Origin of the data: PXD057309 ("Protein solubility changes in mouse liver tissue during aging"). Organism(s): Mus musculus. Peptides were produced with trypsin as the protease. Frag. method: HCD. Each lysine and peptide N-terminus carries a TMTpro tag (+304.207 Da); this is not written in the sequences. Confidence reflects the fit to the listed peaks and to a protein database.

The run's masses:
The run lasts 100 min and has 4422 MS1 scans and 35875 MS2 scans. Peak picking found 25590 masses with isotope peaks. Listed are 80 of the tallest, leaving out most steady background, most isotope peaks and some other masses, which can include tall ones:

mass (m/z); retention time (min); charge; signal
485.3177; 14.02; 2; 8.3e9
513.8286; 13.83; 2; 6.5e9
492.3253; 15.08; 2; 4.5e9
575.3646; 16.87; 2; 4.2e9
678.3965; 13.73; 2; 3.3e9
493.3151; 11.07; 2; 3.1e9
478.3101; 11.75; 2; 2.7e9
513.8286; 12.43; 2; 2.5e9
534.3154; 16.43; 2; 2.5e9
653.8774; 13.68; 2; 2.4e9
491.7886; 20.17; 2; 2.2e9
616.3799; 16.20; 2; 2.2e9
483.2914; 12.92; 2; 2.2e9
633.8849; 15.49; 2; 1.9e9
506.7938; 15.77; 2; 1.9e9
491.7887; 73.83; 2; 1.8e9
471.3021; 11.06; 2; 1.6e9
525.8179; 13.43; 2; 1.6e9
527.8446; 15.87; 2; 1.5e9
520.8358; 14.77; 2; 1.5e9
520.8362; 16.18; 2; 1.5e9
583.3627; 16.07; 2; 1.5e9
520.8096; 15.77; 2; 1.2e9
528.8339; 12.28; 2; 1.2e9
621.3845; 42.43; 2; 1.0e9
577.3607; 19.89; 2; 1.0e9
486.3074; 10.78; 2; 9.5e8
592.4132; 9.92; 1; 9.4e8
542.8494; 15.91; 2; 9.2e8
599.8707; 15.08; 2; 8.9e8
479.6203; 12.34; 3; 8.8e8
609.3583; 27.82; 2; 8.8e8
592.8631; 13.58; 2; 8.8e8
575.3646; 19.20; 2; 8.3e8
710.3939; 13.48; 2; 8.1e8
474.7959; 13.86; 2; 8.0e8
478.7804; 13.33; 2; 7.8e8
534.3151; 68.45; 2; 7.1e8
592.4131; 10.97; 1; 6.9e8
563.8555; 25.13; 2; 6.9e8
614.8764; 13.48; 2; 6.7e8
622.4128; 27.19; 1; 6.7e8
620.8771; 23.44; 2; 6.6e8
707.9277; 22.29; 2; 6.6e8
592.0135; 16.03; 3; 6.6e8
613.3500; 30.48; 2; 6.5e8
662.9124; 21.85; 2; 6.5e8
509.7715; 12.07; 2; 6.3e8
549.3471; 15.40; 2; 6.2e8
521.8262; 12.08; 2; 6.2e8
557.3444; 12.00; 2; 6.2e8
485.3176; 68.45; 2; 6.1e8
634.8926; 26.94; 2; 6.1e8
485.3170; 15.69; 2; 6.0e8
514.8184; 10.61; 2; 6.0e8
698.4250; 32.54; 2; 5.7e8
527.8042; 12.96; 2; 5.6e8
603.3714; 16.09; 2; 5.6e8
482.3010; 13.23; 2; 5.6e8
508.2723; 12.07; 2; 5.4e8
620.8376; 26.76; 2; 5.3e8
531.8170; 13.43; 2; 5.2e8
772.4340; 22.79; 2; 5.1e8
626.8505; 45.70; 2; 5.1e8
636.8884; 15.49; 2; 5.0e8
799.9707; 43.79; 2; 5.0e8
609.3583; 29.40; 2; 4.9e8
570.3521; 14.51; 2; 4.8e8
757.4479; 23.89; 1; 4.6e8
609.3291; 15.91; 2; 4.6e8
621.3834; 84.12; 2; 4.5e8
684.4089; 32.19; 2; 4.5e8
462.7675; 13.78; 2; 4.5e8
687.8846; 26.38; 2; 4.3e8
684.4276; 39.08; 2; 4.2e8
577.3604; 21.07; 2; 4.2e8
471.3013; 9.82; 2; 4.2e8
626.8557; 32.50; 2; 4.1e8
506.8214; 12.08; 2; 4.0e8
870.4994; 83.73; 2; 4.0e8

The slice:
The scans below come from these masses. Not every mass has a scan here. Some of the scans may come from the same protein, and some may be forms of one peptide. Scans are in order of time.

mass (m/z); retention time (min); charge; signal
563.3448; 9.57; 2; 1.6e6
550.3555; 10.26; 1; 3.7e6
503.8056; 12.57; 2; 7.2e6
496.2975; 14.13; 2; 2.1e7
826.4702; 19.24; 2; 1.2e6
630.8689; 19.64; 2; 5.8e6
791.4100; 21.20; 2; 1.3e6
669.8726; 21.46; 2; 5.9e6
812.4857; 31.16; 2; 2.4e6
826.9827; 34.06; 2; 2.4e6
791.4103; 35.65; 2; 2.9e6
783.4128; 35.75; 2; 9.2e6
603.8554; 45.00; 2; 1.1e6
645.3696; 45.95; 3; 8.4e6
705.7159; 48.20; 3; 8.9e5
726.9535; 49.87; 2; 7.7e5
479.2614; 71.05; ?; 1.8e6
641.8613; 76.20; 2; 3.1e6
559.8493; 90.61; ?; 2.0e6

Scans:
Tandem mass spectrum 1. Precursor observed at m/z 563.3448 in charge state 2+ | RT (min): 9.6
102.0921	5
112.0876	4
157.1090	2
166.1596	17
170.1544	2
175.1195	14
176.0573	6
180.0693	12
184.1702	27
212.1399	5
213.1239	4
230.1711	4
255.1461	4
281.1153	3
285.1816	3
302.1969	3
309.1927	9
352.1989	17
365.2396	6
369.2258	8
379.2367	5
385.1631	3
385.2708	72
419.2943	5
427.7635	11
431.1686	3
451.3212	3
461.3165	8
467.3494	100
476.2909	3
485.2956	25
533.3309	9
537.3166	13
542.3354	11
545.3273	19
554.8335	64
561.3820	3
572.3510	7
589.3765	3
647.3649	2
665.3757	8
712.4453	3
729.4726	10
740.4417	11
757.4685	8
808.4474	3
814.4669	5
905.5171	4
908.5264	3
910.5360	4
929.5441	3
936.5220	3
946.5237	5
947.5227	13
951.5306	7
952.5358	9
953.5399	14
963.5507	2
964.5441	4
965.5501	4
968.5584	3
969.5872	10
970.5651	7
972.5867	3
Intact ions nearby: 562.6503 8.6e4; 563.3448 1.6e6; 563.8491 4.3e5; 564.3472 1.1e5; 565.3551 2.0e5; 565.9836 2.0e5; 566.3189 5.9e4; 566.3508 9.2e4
Ion assignments: 175.1195 (y1 +R) | 369.2258 (y3 +PP) | 537.3166 (y5 +PA) | 665.3757 (y6 +Q) | 461.3165 (b1 +R) | 589.3765 (b2 +Q) | 757.4685 (b4 +PA) | 379.2367 (b4(2+)) | 427.7635 (b5(2+) +P) | 476.2909 (b6(2+) +P) | 157.1090 (y1-H2O) | 255.1461 (y2-NH3) | 352.1989 (y3-NH3) | 572.3510 (b2-NH3) | 740.4417 (b4-NH3) | 561.3820 (a2) | 729.4726 (a4) | 554.8335 (precursor-NH3(2+)) | 112.0876 (imm R-NH3)
Possible peptides:
1) RQPAPPR - firm

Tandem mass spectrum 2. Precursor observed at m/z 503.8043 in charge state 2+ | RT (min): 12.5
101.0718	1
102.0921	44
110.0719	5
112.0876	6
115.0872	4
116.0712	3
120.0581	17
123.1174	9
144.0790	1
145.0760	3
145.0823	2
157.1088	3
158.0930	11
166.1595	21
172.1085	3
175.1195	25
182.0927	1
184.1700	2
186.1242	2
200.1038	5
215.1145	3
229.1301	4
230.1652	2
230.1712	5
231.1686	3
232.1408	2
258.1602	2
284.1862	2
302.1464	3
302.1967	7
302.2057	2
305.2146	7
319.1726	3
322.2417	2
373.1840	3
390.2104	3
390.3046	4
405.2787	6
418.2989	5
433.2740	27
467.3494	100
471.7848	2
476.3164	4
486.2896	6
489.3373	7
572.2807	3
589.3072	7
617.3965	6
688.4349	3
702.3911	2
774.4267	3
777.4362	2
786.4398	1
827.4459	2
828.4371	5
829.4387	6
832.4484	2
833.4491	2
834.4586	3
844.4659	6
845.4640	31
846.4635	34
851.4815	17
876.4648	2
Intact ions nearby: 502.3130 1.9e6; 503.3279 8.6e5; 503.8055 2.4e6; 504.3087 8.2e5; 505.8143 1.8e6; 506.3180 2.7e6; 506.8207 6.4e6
Ion assignments: 175.1195 (y1 +R) | 232.1408 (y2 +G) | 319.1726 (y3 +S) | 390.2104 (y4 +A) | 589.3072 (y6 +AQ) | 418.2989 (b1 +I) | 489.3373 (b2 +A) | 617.3965 (b3 +Q) | 688.4349 (b4 +A) | 157.1088 (y1-H2O) | 158.0930 (y1-NH3) | 215.1145 (y2-NH3) | 302.1464 (y3-NH3) | 373.1840 (y4-NH3) | 572.2807 (y6-NH3) | 390.3046 (a1) | 101.0718 (imm Q) | 112.0876 (imm R-NH3) | 305.2146 (cleaved tag)
Possible peptides:
1) IAQASGR - firm

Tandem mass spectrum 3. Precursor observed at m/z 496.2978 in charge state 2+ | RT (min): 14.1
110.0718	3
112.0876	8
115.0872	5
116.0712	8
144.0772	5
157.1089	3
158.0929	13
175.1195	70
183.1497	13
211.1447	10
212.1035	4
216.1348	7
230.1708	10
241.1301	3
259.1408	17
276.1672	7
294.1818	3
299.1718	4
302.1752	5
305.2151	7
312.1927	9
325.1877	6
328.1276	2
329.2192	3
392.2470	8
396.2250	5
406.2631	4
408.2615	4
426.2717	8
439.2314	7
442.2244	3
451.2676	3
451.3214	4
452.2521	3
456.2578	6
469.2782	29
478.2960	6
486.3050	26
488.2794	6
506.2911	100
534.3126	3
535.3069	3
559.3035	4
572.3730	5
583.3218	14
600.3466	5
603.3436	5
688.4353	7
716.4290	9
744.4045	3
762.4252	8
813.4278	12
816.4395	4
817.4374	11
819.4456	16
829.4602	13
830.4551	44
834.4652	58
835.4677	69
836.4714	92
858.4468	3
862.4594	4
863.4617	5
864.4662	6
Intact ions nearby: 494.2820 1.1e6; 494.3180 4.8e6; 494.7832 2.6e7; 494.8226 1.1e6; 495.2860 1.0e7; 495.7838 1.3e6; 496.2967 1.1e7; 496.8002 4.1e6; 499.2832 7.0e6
Ion assignments: 175.1195 (y1 +R) | 276.1672 (y2 +T) | 486.3050 (y4 +PI) | 600.3466 (y6 +GG) | 392.2470 (b1 +S) | 506.2911 (b3 +GG) | 603.3436 (b4 +P) | 716.4290 (b5 +I) | 157.1089 (y1-H2O) | 158.0929 (y1-NH3) | 259.1408 (y2-NH3) | 469.2782 (y4-NH3) | 583.3218 (y6-NH3) | 488.2794 (b3-H2O) | 478.2960 (a3) | 688.4353 (a5) | 212.1035 (int. GGP) | 294.1818 (int. PIT-H2O) | 312.1927 (int. PIT) | 325.1877 (int. GGPI) | 112.0876 (imm R-NH3) | 305.2151 (cleaved tag)
Possible peptides:
1) SGGPITR - good

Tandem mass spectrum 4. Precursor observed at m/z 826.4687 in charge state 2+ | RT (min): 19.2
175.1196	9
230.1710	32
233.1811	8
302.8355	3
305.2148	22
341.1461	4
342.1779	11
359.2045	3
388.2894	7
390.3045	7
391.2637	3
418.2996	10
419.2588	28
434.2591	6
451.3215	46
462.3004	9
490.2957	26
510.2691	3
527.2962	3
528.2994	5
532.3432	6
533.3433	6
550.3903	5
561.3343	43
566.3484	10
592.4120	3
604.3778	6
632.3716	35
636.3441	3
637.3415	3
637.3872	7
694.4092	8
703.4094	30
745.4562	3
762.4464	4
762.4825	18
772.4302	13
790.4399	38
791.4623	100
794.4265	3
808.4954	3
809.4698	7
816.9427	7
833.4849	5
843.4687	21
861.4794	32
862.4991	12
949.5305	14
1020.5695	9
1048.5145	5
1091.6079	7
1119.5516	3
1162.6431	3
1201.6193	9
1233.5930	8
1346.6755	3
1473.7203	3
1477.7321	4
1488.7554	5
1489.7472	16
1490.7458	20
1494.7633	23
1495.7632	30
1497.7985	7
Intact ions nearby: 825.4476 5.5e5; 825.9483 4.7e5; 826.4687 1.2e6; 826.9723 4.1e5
Ion assignments: 451.3215 (y1 +K) | 566.3484 (y2 +D) | 637.3872 (y3 +A) | 694.4092 (y4 +G) | 791.4623 (y5 +P) | 862.4991 (y6 +A) | 949.5305 (y7 +S) | 1020.5695 (y8 +A) | 1091.6079 (y9 +A) | 1162.6431 (y10 +A) | 419.2588 (b1 +N) | 490.2957 (b2 +A) | 561.3343 (b3 +A) | 632.3716 (b4 +A) | 703.4094 (b5 +A) | 790.4399 (b6 +S) | 861.4794 (b7 +A) | 1201.6193 (b11) | 772.4302 (b6-H2O) | 843.4687 (b7-H2O) | 391.2637 (a1) | 462.3004 (a2) | 533.3433 (a3) | 604.3778 (a4) | 762.4464 (a6) | 833.4849 (a7) | 341.1461 (int. PGAD) | 305.2148 (cleaved tag)
Possible peptides:
1) NAAAASAPGADK - firm

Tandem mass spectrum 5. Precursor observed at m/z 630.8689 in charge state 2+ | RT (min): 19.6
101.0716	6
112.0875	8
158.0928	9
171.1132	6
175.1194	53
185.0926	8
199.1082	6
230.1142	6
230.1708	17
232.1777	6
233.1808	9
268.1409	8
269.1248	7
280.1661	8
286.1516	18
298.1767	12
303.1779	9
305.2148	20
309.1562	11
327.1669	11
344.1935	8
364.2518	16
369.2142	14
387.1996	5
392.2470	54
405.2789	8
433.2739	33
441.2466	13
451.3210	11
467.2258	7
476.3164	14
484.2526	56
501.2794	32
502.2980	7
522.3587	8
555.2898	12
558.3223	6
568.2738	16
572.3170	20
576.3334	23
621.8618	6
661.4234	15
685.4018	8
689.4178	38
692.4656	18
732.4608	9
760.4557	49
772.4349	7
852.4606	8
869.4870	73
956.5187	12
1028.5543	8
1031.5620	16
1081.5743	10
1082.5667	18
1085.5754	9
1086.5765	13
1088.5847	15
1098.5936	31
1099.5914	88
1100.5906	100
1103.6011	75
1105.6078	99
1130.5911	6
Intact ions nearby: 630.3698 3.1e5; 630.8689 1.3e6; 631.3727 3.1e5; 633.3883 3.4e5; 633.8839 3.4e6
Ion assignments: 175.1194 (y1 +R) | 303.1779 (y2 +Q) | 501.2794 (y4 +PT) | 572.3170 (y5 +A) | 685.4018 (y6 +L) | 772.4349 (y7 +S) | 869.4870 (y8 +P) | 392.2470 (b1 +S) | 576.3334 (b3 +PS) | 689.4178 (b4 +L) | 760.4557 (b5 +A) | 158.0928 (y1-NH3) | 286.1516 (y2-NH3) | 387.1996 (y3-NH3) | 484.2526 (y4-NH3) | 555.2898 (y5-NH3) | 852.4606 (y8-NH3) | 558.3223 (b3-H2O) | 364.2518 (a1) | 661.4234 (a4) | 732.4608 (a5) | 621.8618 (precursor-H2O(2+)) | 280.1661 (int. PSL-H2O) | 298.1767 (int. PSL) | 309.1562 (int. PTQ-H2O) | 327.1669 (int. PTQ) | 369.2142 (int. PSLA) | 101.0716 (imm Q) | 112.0875 (imm R-NH3) | 305.2148 (cleaved tag)
Possible peptides:
1) SPSLAPTQR - firm

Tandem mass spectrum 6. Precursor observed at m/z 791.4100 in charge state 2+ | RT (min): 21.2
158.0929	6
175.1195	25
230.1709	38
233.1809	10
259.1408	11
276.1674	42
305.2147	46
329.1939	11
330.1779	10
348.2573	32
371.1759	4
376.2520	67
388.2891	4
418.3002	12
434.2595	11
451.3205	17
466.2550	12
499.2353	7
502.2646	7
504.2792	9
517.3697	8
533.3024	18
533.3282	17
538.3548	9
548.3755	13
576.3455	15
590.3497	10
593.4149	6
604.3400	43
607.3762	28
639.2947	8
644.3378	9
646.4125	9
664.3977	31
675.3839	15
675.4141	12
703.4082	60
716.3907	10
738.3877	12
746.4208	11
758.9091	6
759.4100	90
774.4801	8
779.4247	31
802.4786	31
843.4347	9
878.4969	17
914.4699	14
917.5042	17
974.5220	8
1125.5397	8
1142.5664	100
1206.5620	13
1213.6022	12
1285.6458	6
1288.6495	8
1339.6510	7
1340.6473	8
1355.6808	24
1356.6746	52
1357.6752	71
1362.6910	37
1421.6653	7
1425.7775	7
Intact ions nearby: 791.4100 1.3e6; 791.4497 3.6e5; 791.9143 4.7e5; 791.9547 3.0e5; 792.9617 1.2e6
Ion assignments: 175.1195 (y1 +R) | 276.1674 (y2 +T) | 504.2792 (y4 +VE) | 1206.5620 (y11) | 376.2520 (b1 +A) | 675.3839 (b4 +PMA) | 746.4208 (b5 +A) | 158.0929 (y1-NH3) | 259.1408 (y2-NH3) | 644.3378 (y6-CH4SO) | 843.4347 (y8-CH4SO) | 1142.5664 (y11-CH4SO) | 914.4699 (b7-NH3) | 1288.6495 (b10-H2O) | 348.2573 (a1) | 576.3455 (a3) | 759.4100 (precursor-CH4SO(2+)) | 371.1759 (int. PMAA) | 499.2353 (int. PMAAQ) | 305.2147 (cleaved tag)
Possible peptides:
1) APMAAQGM[Oxidation]VETR - firm

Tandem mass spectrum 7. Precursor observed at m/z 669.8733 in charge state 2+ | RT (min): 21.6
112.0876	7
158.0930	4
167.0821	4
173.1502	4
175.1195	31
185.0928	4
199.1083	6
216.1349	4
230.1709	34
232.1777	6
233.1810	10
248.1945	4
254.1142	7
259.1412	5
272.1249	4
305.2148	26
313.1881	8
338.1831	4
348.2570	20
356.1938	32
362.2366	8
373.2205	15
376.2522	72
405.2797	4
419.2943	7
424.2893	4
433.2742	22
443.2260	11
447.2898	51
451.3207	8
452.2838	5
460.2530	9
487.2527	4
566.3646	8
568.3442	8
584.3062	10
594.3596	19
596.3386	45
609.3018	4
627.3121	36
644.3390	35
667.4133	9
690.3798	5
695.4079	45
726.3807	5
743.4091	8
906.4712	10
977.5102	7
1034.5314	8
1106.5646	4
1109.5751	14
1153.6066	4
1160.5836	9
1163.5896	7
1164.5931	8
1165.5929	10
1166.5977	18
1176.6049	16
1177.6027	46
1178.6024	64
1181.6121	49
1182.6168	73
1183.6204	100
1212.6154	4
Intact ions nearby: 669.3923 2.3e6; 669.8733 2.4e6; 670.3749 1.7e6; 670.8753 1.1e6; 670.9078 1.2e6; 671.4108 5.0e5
Ion assignments: 175.1195 (y1 +R) | 373.2205 (y3 +PT) | 460.2530 (y4 +S) | 644.3390 (y6 +PS) | 743.4091 (y7 +V) | 906.4712 (y8 +Y) | 977.5102 (y9 +A) | 362.2366 (b1 +G) | 433.2742 (b2 +A) | 596.3386 (b3 +Y) | 695.4079 (b4 +V) | 158.0930 (y1-NH3) | 259.1412 (y2-NH3) | 356.1938 (y3-NH3) | 443.2260 (y4-NH3) | 627.3121 (y6-NH3) | 726.3807 (y7-NH3) | 405.2797 (a2) | 568.3442 (a3) | 667.4133 (a4) | 254.1142 (int. PSS-H2O) | 272.1249 (int. PSS) | 112.0876 (imm R-NH3) | 305.2148 (cleaved tag)
Possible peptides:
1) GAYVPSSPTR - firm

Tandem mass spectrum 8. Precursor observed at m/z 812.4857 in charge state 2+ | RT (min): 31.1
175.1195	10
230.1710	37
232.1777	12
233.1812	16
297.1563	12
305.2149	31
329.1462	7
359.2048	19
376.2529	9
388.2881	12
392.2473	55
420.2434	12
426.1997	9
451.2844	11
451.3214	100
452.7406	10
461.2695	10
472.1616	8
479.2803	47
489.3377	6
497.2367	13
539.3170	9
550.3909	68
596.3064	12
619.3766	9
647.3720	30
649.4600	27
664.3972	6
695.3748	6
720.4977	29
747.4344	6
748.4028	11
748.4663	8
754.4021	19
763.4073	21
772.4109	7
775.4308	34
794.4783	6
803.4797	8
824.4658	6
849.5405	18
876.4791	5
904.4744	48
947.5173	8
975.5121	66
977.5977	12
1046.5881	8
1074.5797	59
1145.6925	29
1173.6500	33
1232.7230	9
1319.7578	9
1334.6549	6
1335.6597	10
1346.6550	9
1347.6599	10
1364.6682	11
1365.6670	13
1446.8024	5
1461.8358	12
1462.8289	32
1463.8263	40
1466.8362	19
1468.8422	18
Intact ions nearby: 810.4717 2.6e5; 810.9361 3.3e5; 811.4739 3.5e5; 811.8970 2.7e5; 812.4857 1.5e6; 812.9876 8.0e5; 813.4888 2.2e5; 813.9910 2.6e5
Ion assignments: 451.3214 (y1 +K) | 550.3909 (y2 +V) | 649.4600 (y3 +V) | 720.4977 (y4 +A) | 849.5405 (y5 +E) | 977.5977 (y6 +Q) | 1145.6925 (y8 +PA) | 1232.7230 (y9 +S) | 392.2473 (b1 +S) | 479.2803 (b2 +S) | 647.3720 (b4 +PA) | 775.4308 (b5 +Q) | 904.4744 (b6 +E) | 975.5121 (b7 +A) | 1074.5797 (b8 +V) | 1173.6500 (b9 +V) | 461.2695 (b2-H2O) | 451.2844 (a2) | 619.3766 (a4) | 747.4344 (a5) | 876.4791 (a6) | 947.5173 (a7) | 1046.5881 (a8) | 803.4797 (precursor-H2O(2+)) | 297.1563 (int. PAQ) | 329.1462 (int. AQE) | 426.1997 (int. PAQE) | 497.2367 (int. PAQEA) | 596.3064 (int. PAQEAV) | 305.2149 (cleaved tag)
Possible peptides:
1) SSPAQEAVVK - firm

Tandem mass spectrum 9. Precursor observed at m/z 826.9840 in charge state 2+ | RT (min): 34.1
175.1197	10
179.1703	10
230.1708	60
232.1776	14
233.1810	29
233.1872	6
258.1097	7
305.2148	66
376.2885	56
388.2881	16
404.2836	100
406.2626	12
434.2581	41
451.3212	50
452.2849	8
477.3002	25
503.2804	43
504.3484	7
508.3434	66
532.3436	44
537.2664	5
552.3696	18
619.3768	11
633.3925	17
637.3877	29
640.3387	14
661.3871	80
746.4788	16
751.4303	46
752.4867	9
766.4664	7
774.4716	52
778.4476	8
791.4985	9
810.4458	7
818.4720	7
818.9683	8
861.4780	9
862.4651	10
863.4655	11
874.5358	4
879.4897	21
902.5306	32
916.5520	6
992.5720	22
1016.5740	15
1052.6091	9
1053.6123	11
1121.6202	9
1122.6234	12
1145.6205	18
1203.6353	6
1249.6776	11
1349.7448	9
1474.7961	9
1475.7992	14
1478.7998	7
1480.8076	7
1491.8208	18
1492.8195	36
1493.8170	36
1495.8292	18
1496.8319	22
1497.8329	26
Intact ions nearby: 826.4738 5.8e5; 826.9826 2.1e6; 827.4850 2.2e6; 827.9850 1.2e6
Ion assignments: 451.3212 (y1 +K) | 508.3434 (y2 +G) | 637.3877 (y3 +E) | 751.4303 (y4 +N) | 879.4897 (y5 +Q) | 992.5720 (y6 +L) | 1121.6202 (y7 +E) | 1249.6776 (y8 +Q) | 404.2836 (b1 +V) | 532.3436 (b2 +Q) | 661.3871 (b3 +E) | 774.4716 (b4 +L) | 902.5306 (b5 +Q) | 1016.5740 (b6 +N) | 1145.6205 (b7 +E) | 619.3768 (y3-H2O) | 861.4780 (y5-H2O) | 862.4651 (y5-NH3) | 376.2885 (a1) | 504.3484 (a2) | 633.3925 (a3) | 746.4788 (a4) | 874.5358 (a5) | 818.4720 (precursor-NH3(2+)) | 258.1097 (int. QE) | 305.2148 (cleaved tag) | 818.9683 (precursor-NH3(2+) isotope) | 863.4655 (y5-NH3 isotope) | 1122.6234 (y7 isotope)
Possible peptides:
1) VQELQNEGK - firm

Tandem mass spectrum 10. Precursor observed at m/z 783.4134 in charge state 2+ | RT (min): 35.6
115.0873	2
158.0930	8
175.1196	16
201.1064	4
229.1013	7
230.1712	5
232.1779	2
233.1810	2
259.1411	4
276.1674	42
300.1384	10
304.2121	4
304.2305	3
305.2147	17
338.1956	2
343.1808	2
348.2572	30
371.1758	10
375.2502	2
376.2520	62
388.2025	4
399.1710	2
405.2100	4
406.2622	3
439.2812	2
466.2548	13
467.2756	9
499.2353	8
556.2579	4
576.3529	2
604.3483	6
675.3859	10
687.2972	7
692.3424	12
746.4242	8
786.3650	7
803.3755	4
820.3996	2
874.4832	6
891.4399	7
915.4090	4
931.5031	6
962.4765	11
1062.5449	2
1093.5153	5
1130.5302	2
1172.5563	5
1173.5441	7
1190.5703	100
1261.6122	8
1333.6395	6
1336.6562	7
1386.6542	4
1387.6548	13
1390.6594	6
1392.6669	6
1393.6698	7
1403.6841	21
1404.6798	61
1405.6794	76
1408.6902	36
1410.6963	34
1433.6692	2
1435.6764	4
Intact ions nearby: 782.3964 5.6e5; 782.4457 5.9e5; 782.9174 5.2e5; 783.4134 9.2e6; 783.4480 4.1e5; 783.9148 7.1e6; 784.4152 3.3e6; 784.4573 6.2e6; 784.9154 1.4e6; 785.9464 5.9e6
Against scan 6, the neutral mass is about 15.99 Da lighter. Shared peaks include that scan's b1, b4, b5, y1 and y2. Shifted by that mass: scan 6's y11 to 1190.5703.
Ion assignments: 175.1196 (y1 +R) | 276.1674 (y2 +T) | 405.2100 (y3 +E) | 692.3424 (y6 +GMV) | 820.3996 (y7 +Q) | 891.4399 (y8 +A) | 962.4765 (y9 +A) | 1093.5153 (y10 +M) | 1190.5703 (y11 +P) | 376.2520 (b1 +A) | 604.3483 (b3 +PM) | 675.3859 (b4 +A) | 746.4242 (b5 +A) | 874.4832 (b6 +Q) | 931.5031 (b7 +G) | 1062.5449 (b8 +M) | 158.0930 (y1-NH3) | 259.1411 (y2-NH3) | 803.3755 (y7-NH3) | 1172.5563 (y11-H2O) | 1173.5441 (y11-NH3) | 348.2572 (a1) | 576.3529 (a3) | 201.1064 (int. PM-CO) | 229.1013 (int. PM) | 300.1384 (int. PMA) | 371.1758 (int. PMAA) | 499.2353 (int. PMAAQ) | 556.2579 (int. PMAAQG) | 305.2147 (cleaved tag)
Possible peptides:
1) APMAAQGMVETR - firm

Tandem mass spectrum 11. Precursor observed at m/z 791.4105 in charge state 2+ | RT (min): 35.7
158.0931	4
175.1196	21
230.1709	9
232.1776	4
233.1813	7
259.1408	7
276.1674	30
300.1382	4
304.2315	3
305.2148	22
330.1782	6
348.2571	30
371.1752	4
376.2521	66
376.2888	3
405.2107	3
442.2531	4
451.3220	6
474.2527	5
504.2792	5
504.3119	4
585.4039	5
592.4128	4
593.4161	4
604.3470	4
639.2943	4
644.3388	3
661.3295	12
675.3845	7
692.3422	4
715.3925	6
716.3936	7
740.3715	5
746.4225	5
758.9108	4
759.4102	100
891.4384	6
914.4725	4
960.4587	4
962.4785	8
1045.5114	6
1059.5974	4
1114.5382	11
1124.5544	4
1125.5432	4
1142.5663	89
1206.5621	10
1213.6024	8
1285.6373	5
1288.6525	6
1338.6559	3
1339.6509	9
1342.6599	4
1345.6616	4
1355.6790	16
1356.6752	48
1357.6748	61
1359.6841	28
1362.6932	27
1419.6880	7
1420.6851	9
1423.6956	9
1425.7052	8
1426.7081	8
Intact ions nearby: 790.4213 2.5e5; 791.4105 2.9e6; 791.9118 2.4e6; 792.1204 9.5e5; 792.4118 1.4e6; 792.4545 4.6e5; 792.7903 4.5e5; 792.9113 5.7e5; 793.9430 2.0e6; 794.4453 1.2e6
Same precursor as scan 6, but 14 min later. A modification may sit on another residue here, which would move the fragments between the two sites. The peaks in common include that scan's b1, y1, y2, y4 and y11.
Ion assignments: 175.1196 (y1 +R) | 276.1674 (y2 +T) | 405.2107 (y3 +E) | 504.2792 (y4 +V) | 692.3422 (y6 +GM) | 891.4384 (y8 +AQ) | 962.4785 (y9 +A) | 1206.5621 (y11 +PM[Oxidation]) | 376.2521 (b1 +A) | 158.0931 (y1-NH3) | 259.1408 (y2-NH3) | 1045.5114 (y10-CH4SO) | 1142.5663 (y11-CH4SO) | 348.2571 (a1) | 759.4102 (precursor-CH4SO(2+)) | 305.2148 (cleaved tag)
Possible peptides:
1) APM[Oxidation]AAQGMVETR - fair
2) APMAAQGM[Oxidation]VETR - speculative

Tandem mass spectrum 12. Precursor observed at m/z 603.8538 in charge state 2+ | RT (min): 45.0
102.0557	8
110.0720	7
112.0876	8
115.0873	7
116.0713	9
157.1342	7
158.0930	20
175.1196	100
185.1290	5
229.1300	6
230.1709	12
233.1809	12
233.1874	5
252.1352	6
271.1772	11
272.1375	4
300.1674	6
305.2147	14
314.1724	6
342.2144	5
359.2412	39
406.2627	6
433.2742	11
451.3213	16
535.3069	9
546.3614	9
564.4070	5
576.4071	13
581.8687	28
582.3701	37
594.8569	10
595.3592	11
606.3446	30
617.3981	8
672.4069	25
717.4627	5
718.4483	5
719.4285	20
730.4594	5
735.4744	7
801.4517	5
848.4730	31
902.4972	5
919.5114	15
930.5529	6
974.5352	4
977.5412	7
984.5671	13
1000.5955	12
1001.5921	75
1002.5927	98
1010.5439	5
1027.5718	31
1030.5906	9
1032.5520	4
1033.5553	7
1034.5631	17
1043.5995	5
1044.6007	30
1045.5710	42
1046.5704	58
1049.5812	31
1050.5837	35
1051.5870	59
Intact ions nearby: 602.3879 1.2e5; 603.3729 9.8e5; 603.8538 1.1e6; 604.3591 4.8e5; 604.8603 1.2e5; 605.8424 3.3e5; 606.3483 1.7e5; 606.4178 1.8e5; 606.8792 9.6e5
Ion assignments: 175.1196 (y1 +R) | 359.2412 (y3 +AL) | 672.4069 (y6 +ALE) | 801.4517 (y7 +E) | 406.2627 (b1 +T) | 535.3069 (b2 +E) | 606.3446 (b3 +A) | 719.4285 (b4 +L) | 848.4730 (b5 +E) | 919.5114 (b6 +A) | 158.0930 (y1-NH3) | 271.1772 (y2-NH3) | 342.2144 (y3-NH3) | 594.8569 (precursor-H2O(2+)) | 314.1724 (int. EAL) | 102.0557 (imm E) | 112.0876 (imm R-NH3) | 305.2147 (cleaved tag) | 595.3592 (precursor-H2O(2+) isotope)
Possible peptides:
1) TEALEALR - good

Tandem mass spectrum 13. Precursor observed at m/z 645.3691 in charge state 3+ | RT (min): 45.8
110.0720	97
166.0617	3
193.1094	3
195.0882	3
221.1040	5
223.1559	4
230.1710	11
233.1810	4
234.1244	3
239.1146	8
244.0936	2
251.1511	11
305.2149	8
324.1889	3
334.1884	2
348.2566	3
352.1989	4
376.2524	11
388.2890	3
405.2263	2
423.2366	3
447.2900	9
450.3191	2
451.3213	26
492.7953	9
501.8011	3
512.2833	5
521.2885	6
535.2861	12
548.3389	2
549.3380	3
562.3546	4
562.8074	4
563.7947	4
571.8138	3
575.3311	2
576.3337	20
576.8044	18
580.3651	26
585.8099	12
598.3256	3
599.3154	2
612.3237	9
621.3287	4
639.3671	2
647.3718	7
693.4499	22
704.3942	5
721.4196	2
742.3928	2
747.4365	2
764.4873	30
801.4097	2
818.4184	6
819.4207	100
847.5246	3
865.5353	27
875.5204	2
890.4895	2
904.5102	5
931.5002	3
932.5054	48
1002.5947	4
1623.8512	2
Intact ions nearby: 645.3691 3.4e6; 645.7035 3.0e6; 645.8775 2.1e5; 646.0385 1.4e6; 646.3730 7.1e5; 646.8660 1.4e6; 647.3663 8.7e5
Ion assignments: 451.3213 (y1 +K) | 580.3651 (y2 +E) | 693.4499 (y3 +L) | 764.4873 (y4 +A) | 865.5353 (y5 +T) | 1002.5947 (y6 +H) | 501.8011 (y6(2+)) | 376.2524 (b1 +A) | 447.2900 (b2 +A) | 576.3337 (b3 +E) | 647.3718 (b4 +A) | 704.3942 (b5 +G) | 819.4207 (b6 +D) | 932.5054 (b7 +L) | 535.2861 (b8(2+) +H) | 585.8099 (b9(2+) +T) | 621.3287 (b10(2+) +A) | 742.3928 (b12(2+) +LE) | 562.3546 (y2-H2O) | 847.5246 (y5-H2O) | 492.7953 (y6-H2O(2+)) | 549.3380 (y7-H2O(2+)) | 801.4097 (b6-H2O) | 576.8044 (b9-H2O(2+)) | 612.3237 (b10-H2O(2+)) | 348.2566 (a1) | 548.3389 (a3) | 904.5102 (a7) | 639.3671 (precursor-H2O(3+)) | 221.1040 (int. HT-H2O) | 223.1559 (int. LH-CO) | 239.1146 (int. HT) | 244.0936 (int. AGD) | 251.1511 (int. LH) | 334.1884 (int. LHT-H2O) | 352.1989 (int. LHT) | 423.2366 (int. LHTA) | 110.0720 (imm H) | 305.2149 (cleaved tag)
Possible peptides:
1) AAEAGDLHTALEK - firm

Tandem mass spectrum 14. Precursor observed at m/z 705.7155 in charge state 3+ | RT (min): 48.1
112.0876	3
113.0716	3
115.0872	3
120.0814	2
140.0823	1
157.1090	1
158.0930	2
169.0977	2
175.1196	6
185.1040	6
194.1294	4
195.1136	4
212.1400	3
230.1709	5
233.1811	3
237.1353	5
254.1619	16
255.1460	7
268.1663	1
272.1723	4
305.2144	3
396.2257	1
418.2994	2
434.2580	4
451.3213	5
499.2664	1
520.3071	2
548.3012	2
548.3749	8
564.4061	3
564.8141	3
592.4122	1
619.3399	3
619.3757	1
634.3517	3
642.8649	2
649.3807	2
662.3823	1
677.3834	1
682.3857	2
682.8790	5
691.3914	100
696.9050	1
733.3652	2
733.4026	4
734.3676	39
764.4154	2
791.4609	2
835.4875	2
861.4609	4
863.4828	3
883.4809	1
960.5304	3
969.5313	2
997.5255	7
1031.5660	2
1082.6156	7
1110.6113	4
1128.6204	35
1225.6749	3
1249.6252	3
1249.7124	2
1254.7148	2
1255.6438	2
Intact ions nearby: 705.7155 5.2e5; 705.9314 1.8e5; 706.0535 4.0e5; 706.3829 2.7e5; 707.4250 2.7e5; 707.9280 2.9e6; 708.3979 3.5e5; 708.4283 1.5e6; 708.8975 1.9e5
Ion assignments: 175.1196 (y1 +R) | 272.1723 (y2 +P) | 733.4026 (y6) | 861.4609 (y7 +Q) | 960.5304 (y8 +V) | 1031.5660 (y9 +A) | 1128.6204 (y10 +P) | 564.8141 (y10(2+)) | 642.8649 (y11(2+) +R) | 691.3914 (y12(2+) +P) | 434.2580 (b1 +E) | 548.3012 (b2 +N) | 619.3399 (b3 +A) | 734.3676 (b4 +D) | 157.1090 (y1-H2O) | 158.0930 (y1-NH3) | 254.1619 (y2-H2O) | 255.1460 (y2-NH3) | 1110.6113 (y10-H2O) | 634.3517 (y11-NH3(2+)) | 682.3857 (y12-H2O(2+)) | 520.3071 (a2) | 169.0977 (int. PA) | 268.1663 (int. PAV) | 396.2257 (int. PAVQ) | 649.3807 (int. PRPAVQ) | 112.0876 (imm R-NH3) | 120.0814 (imm F) | 305.2144 (cleaved tag)
Possible peptides:
1) ENADPRPAVQFSNLPR - firm

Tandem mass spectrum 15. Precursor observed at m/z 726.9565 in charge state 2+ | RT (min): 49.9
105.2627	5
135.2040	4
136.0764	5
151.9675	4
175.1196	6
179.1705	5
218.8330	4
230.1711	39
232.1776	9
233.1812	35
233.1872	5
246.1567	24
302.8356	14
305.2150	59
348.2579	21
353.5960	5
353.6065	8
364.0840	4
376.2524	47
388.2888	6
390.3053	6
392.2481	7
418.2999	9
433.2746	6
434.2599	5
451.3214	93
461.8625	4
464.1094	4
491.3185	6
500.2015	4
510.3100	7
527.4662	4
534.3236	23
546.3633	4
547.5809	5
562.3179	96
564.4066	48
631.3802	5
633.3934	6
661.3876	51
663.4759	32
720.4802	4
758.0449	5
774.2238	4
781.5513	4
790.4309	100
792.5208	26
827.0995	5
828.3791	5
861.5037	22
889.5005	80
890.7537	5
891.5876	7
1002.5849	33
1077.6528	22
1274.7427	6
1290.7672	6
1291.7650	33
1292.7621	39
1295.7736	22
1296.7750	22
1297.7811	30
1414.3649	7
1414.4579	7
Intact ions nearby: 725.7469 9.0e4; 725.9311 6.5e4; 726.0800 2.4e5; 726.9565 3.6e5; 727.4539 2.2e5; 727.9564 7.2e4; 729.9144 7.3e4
Ion assignments: 451.3214 (y1 +K) | 564.4066 (y2 +L) | 663.4759 (y3 +V) | 792.5208 (y4 +E) | 891.5876 (y5 +V) | 1077.6528 (y7 +GE) | 376.2524 (b1 +A) | 433.2746 (b2 +G) | 562.3179 (b3 +E) | 661.3876 (b4 +V) | 790.4309 (b5 +E) | 889.5005 (b6 +V) | 1002.5849 (b7 +L) | 348.2579 (a1) | 534.3236 (a3) | 633.3934 (a4) | 861.5037 (a6) | 305.2150 (cleaved tag)
Possible peptides:
1) AGEVEVLK - firm

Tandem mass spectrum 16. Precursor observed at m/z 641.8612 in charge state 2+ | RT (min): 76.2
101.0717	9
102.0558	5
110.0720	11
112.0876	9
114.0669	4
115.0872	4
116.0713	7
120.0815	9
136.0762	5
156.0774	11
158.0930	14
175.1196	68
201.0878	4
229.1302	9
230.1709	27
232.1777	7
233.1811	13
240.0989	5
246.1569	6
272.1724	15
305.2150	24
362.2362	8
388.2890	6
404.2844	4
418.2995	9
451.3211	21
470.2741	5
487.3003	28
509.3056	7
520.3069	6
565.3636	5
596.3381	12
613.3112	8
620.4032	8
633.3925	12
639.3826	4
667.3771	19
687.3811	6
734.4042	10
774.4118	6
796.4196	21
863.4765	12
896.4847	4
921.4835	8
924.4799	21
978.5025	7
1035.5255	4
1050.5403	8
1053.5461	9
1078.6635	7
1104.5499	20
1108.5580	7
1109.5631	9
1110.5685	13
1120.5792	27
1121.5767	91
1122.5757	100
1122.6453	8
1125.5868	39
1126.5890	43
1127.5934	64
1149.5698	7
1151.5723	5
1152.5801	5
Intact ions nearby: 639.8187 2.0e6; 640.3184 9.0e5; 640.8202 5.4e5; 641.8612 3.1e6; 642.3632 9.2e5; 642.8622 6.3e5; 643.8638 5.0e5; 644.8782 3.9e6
Ion assignments: 175.1196 (y1 +R) | 246.1569 (y2 +A) | 487.3003 (y4 +QI) | 687.3811 (y6 +AE) | 774.4118 (y7 +S) | 921.4835 (y8 +F) | 362.2362 (b1 +G) | 509.3056 (b2 +F) | 596.3381 (b3 +S) | 667.3771 (b4 +A) | 796.4196 (b5 +E) | 924.4799 (b6 +Q) | 158.0930 (y1-NH3) | 229.1302 (y2-NH3) | 470.2741 (y4-NH3) | 639.3826 (a4) | 896.4847 (a6) | 101.0717 (imm Q) | 102.0558 (imm E) | 112.0876 (imm R-NH3) | 120.0815 (imm F) | 305.2150 (cleaved tag)
Possible peptides:
1) GFSAEQIAR - firm

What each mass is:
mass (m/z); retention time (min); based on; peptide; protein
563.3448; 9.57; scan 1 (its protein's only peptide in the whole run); RQPAPPR; Rpl21 (rests on one peptide)
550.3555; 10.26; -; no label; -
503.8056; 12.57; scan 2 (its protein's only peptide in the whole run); IAQASGR; Dip2a (rests on one peptide)
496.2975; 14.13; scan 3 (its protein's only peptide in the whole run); SGGPITR; Prdm2 (rests on one peptide)
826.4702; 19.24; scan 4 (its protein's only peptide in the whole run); NAAAASAPGADK; Mrpl53 (rests on one peptide)
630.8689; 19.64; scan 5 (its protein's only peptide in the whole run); SPSLAPTQR; Tns2 (rests on one peptide)
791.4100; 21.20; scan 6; APMAAQGM[Oxidation]VETR; Gna13
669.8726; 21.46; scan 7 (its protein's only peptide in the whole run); GAYVPSSPTR; Wipi2 (rests on one peptide)
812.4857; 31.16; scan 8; SSPAQEAVVK; Atp7b
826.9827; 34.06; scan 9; VQELQNEGK; Atp7b
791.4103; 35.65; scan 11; APM[Oxidation]AAQGMVETR (site uncertain); Gna13
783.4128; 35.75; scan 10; APMAAQGMVETR; Gna13
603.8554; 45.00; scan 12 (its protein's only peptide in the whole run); TEALEALR; Golga5 (rests on one peptide)
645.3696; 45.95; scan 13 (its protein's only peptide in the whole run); AAEAGDLHTALEK; Ttc36 (rests on one peptide)
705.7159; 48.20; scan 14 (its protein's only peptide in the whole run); ENADPRPAVQFSNLPR; Ddi2 (rests on one peptide)
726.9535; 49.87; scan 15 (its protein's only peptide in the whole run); AGEVEVLK; Ankzf1 (rests on one peptide)
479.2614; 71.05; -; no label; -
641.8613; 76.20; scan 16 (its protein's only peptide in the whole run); GFSAEQIAR; Magt1 (rests on one peptide)
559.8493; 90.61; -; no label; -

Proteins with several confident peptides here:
- Scans 8 and 9: 2 peptides of Copper-transporting ATPase 2 (Atp7b, Q64446). These scans cover residues 147-156 and 1249-1257 of its 1462 residues.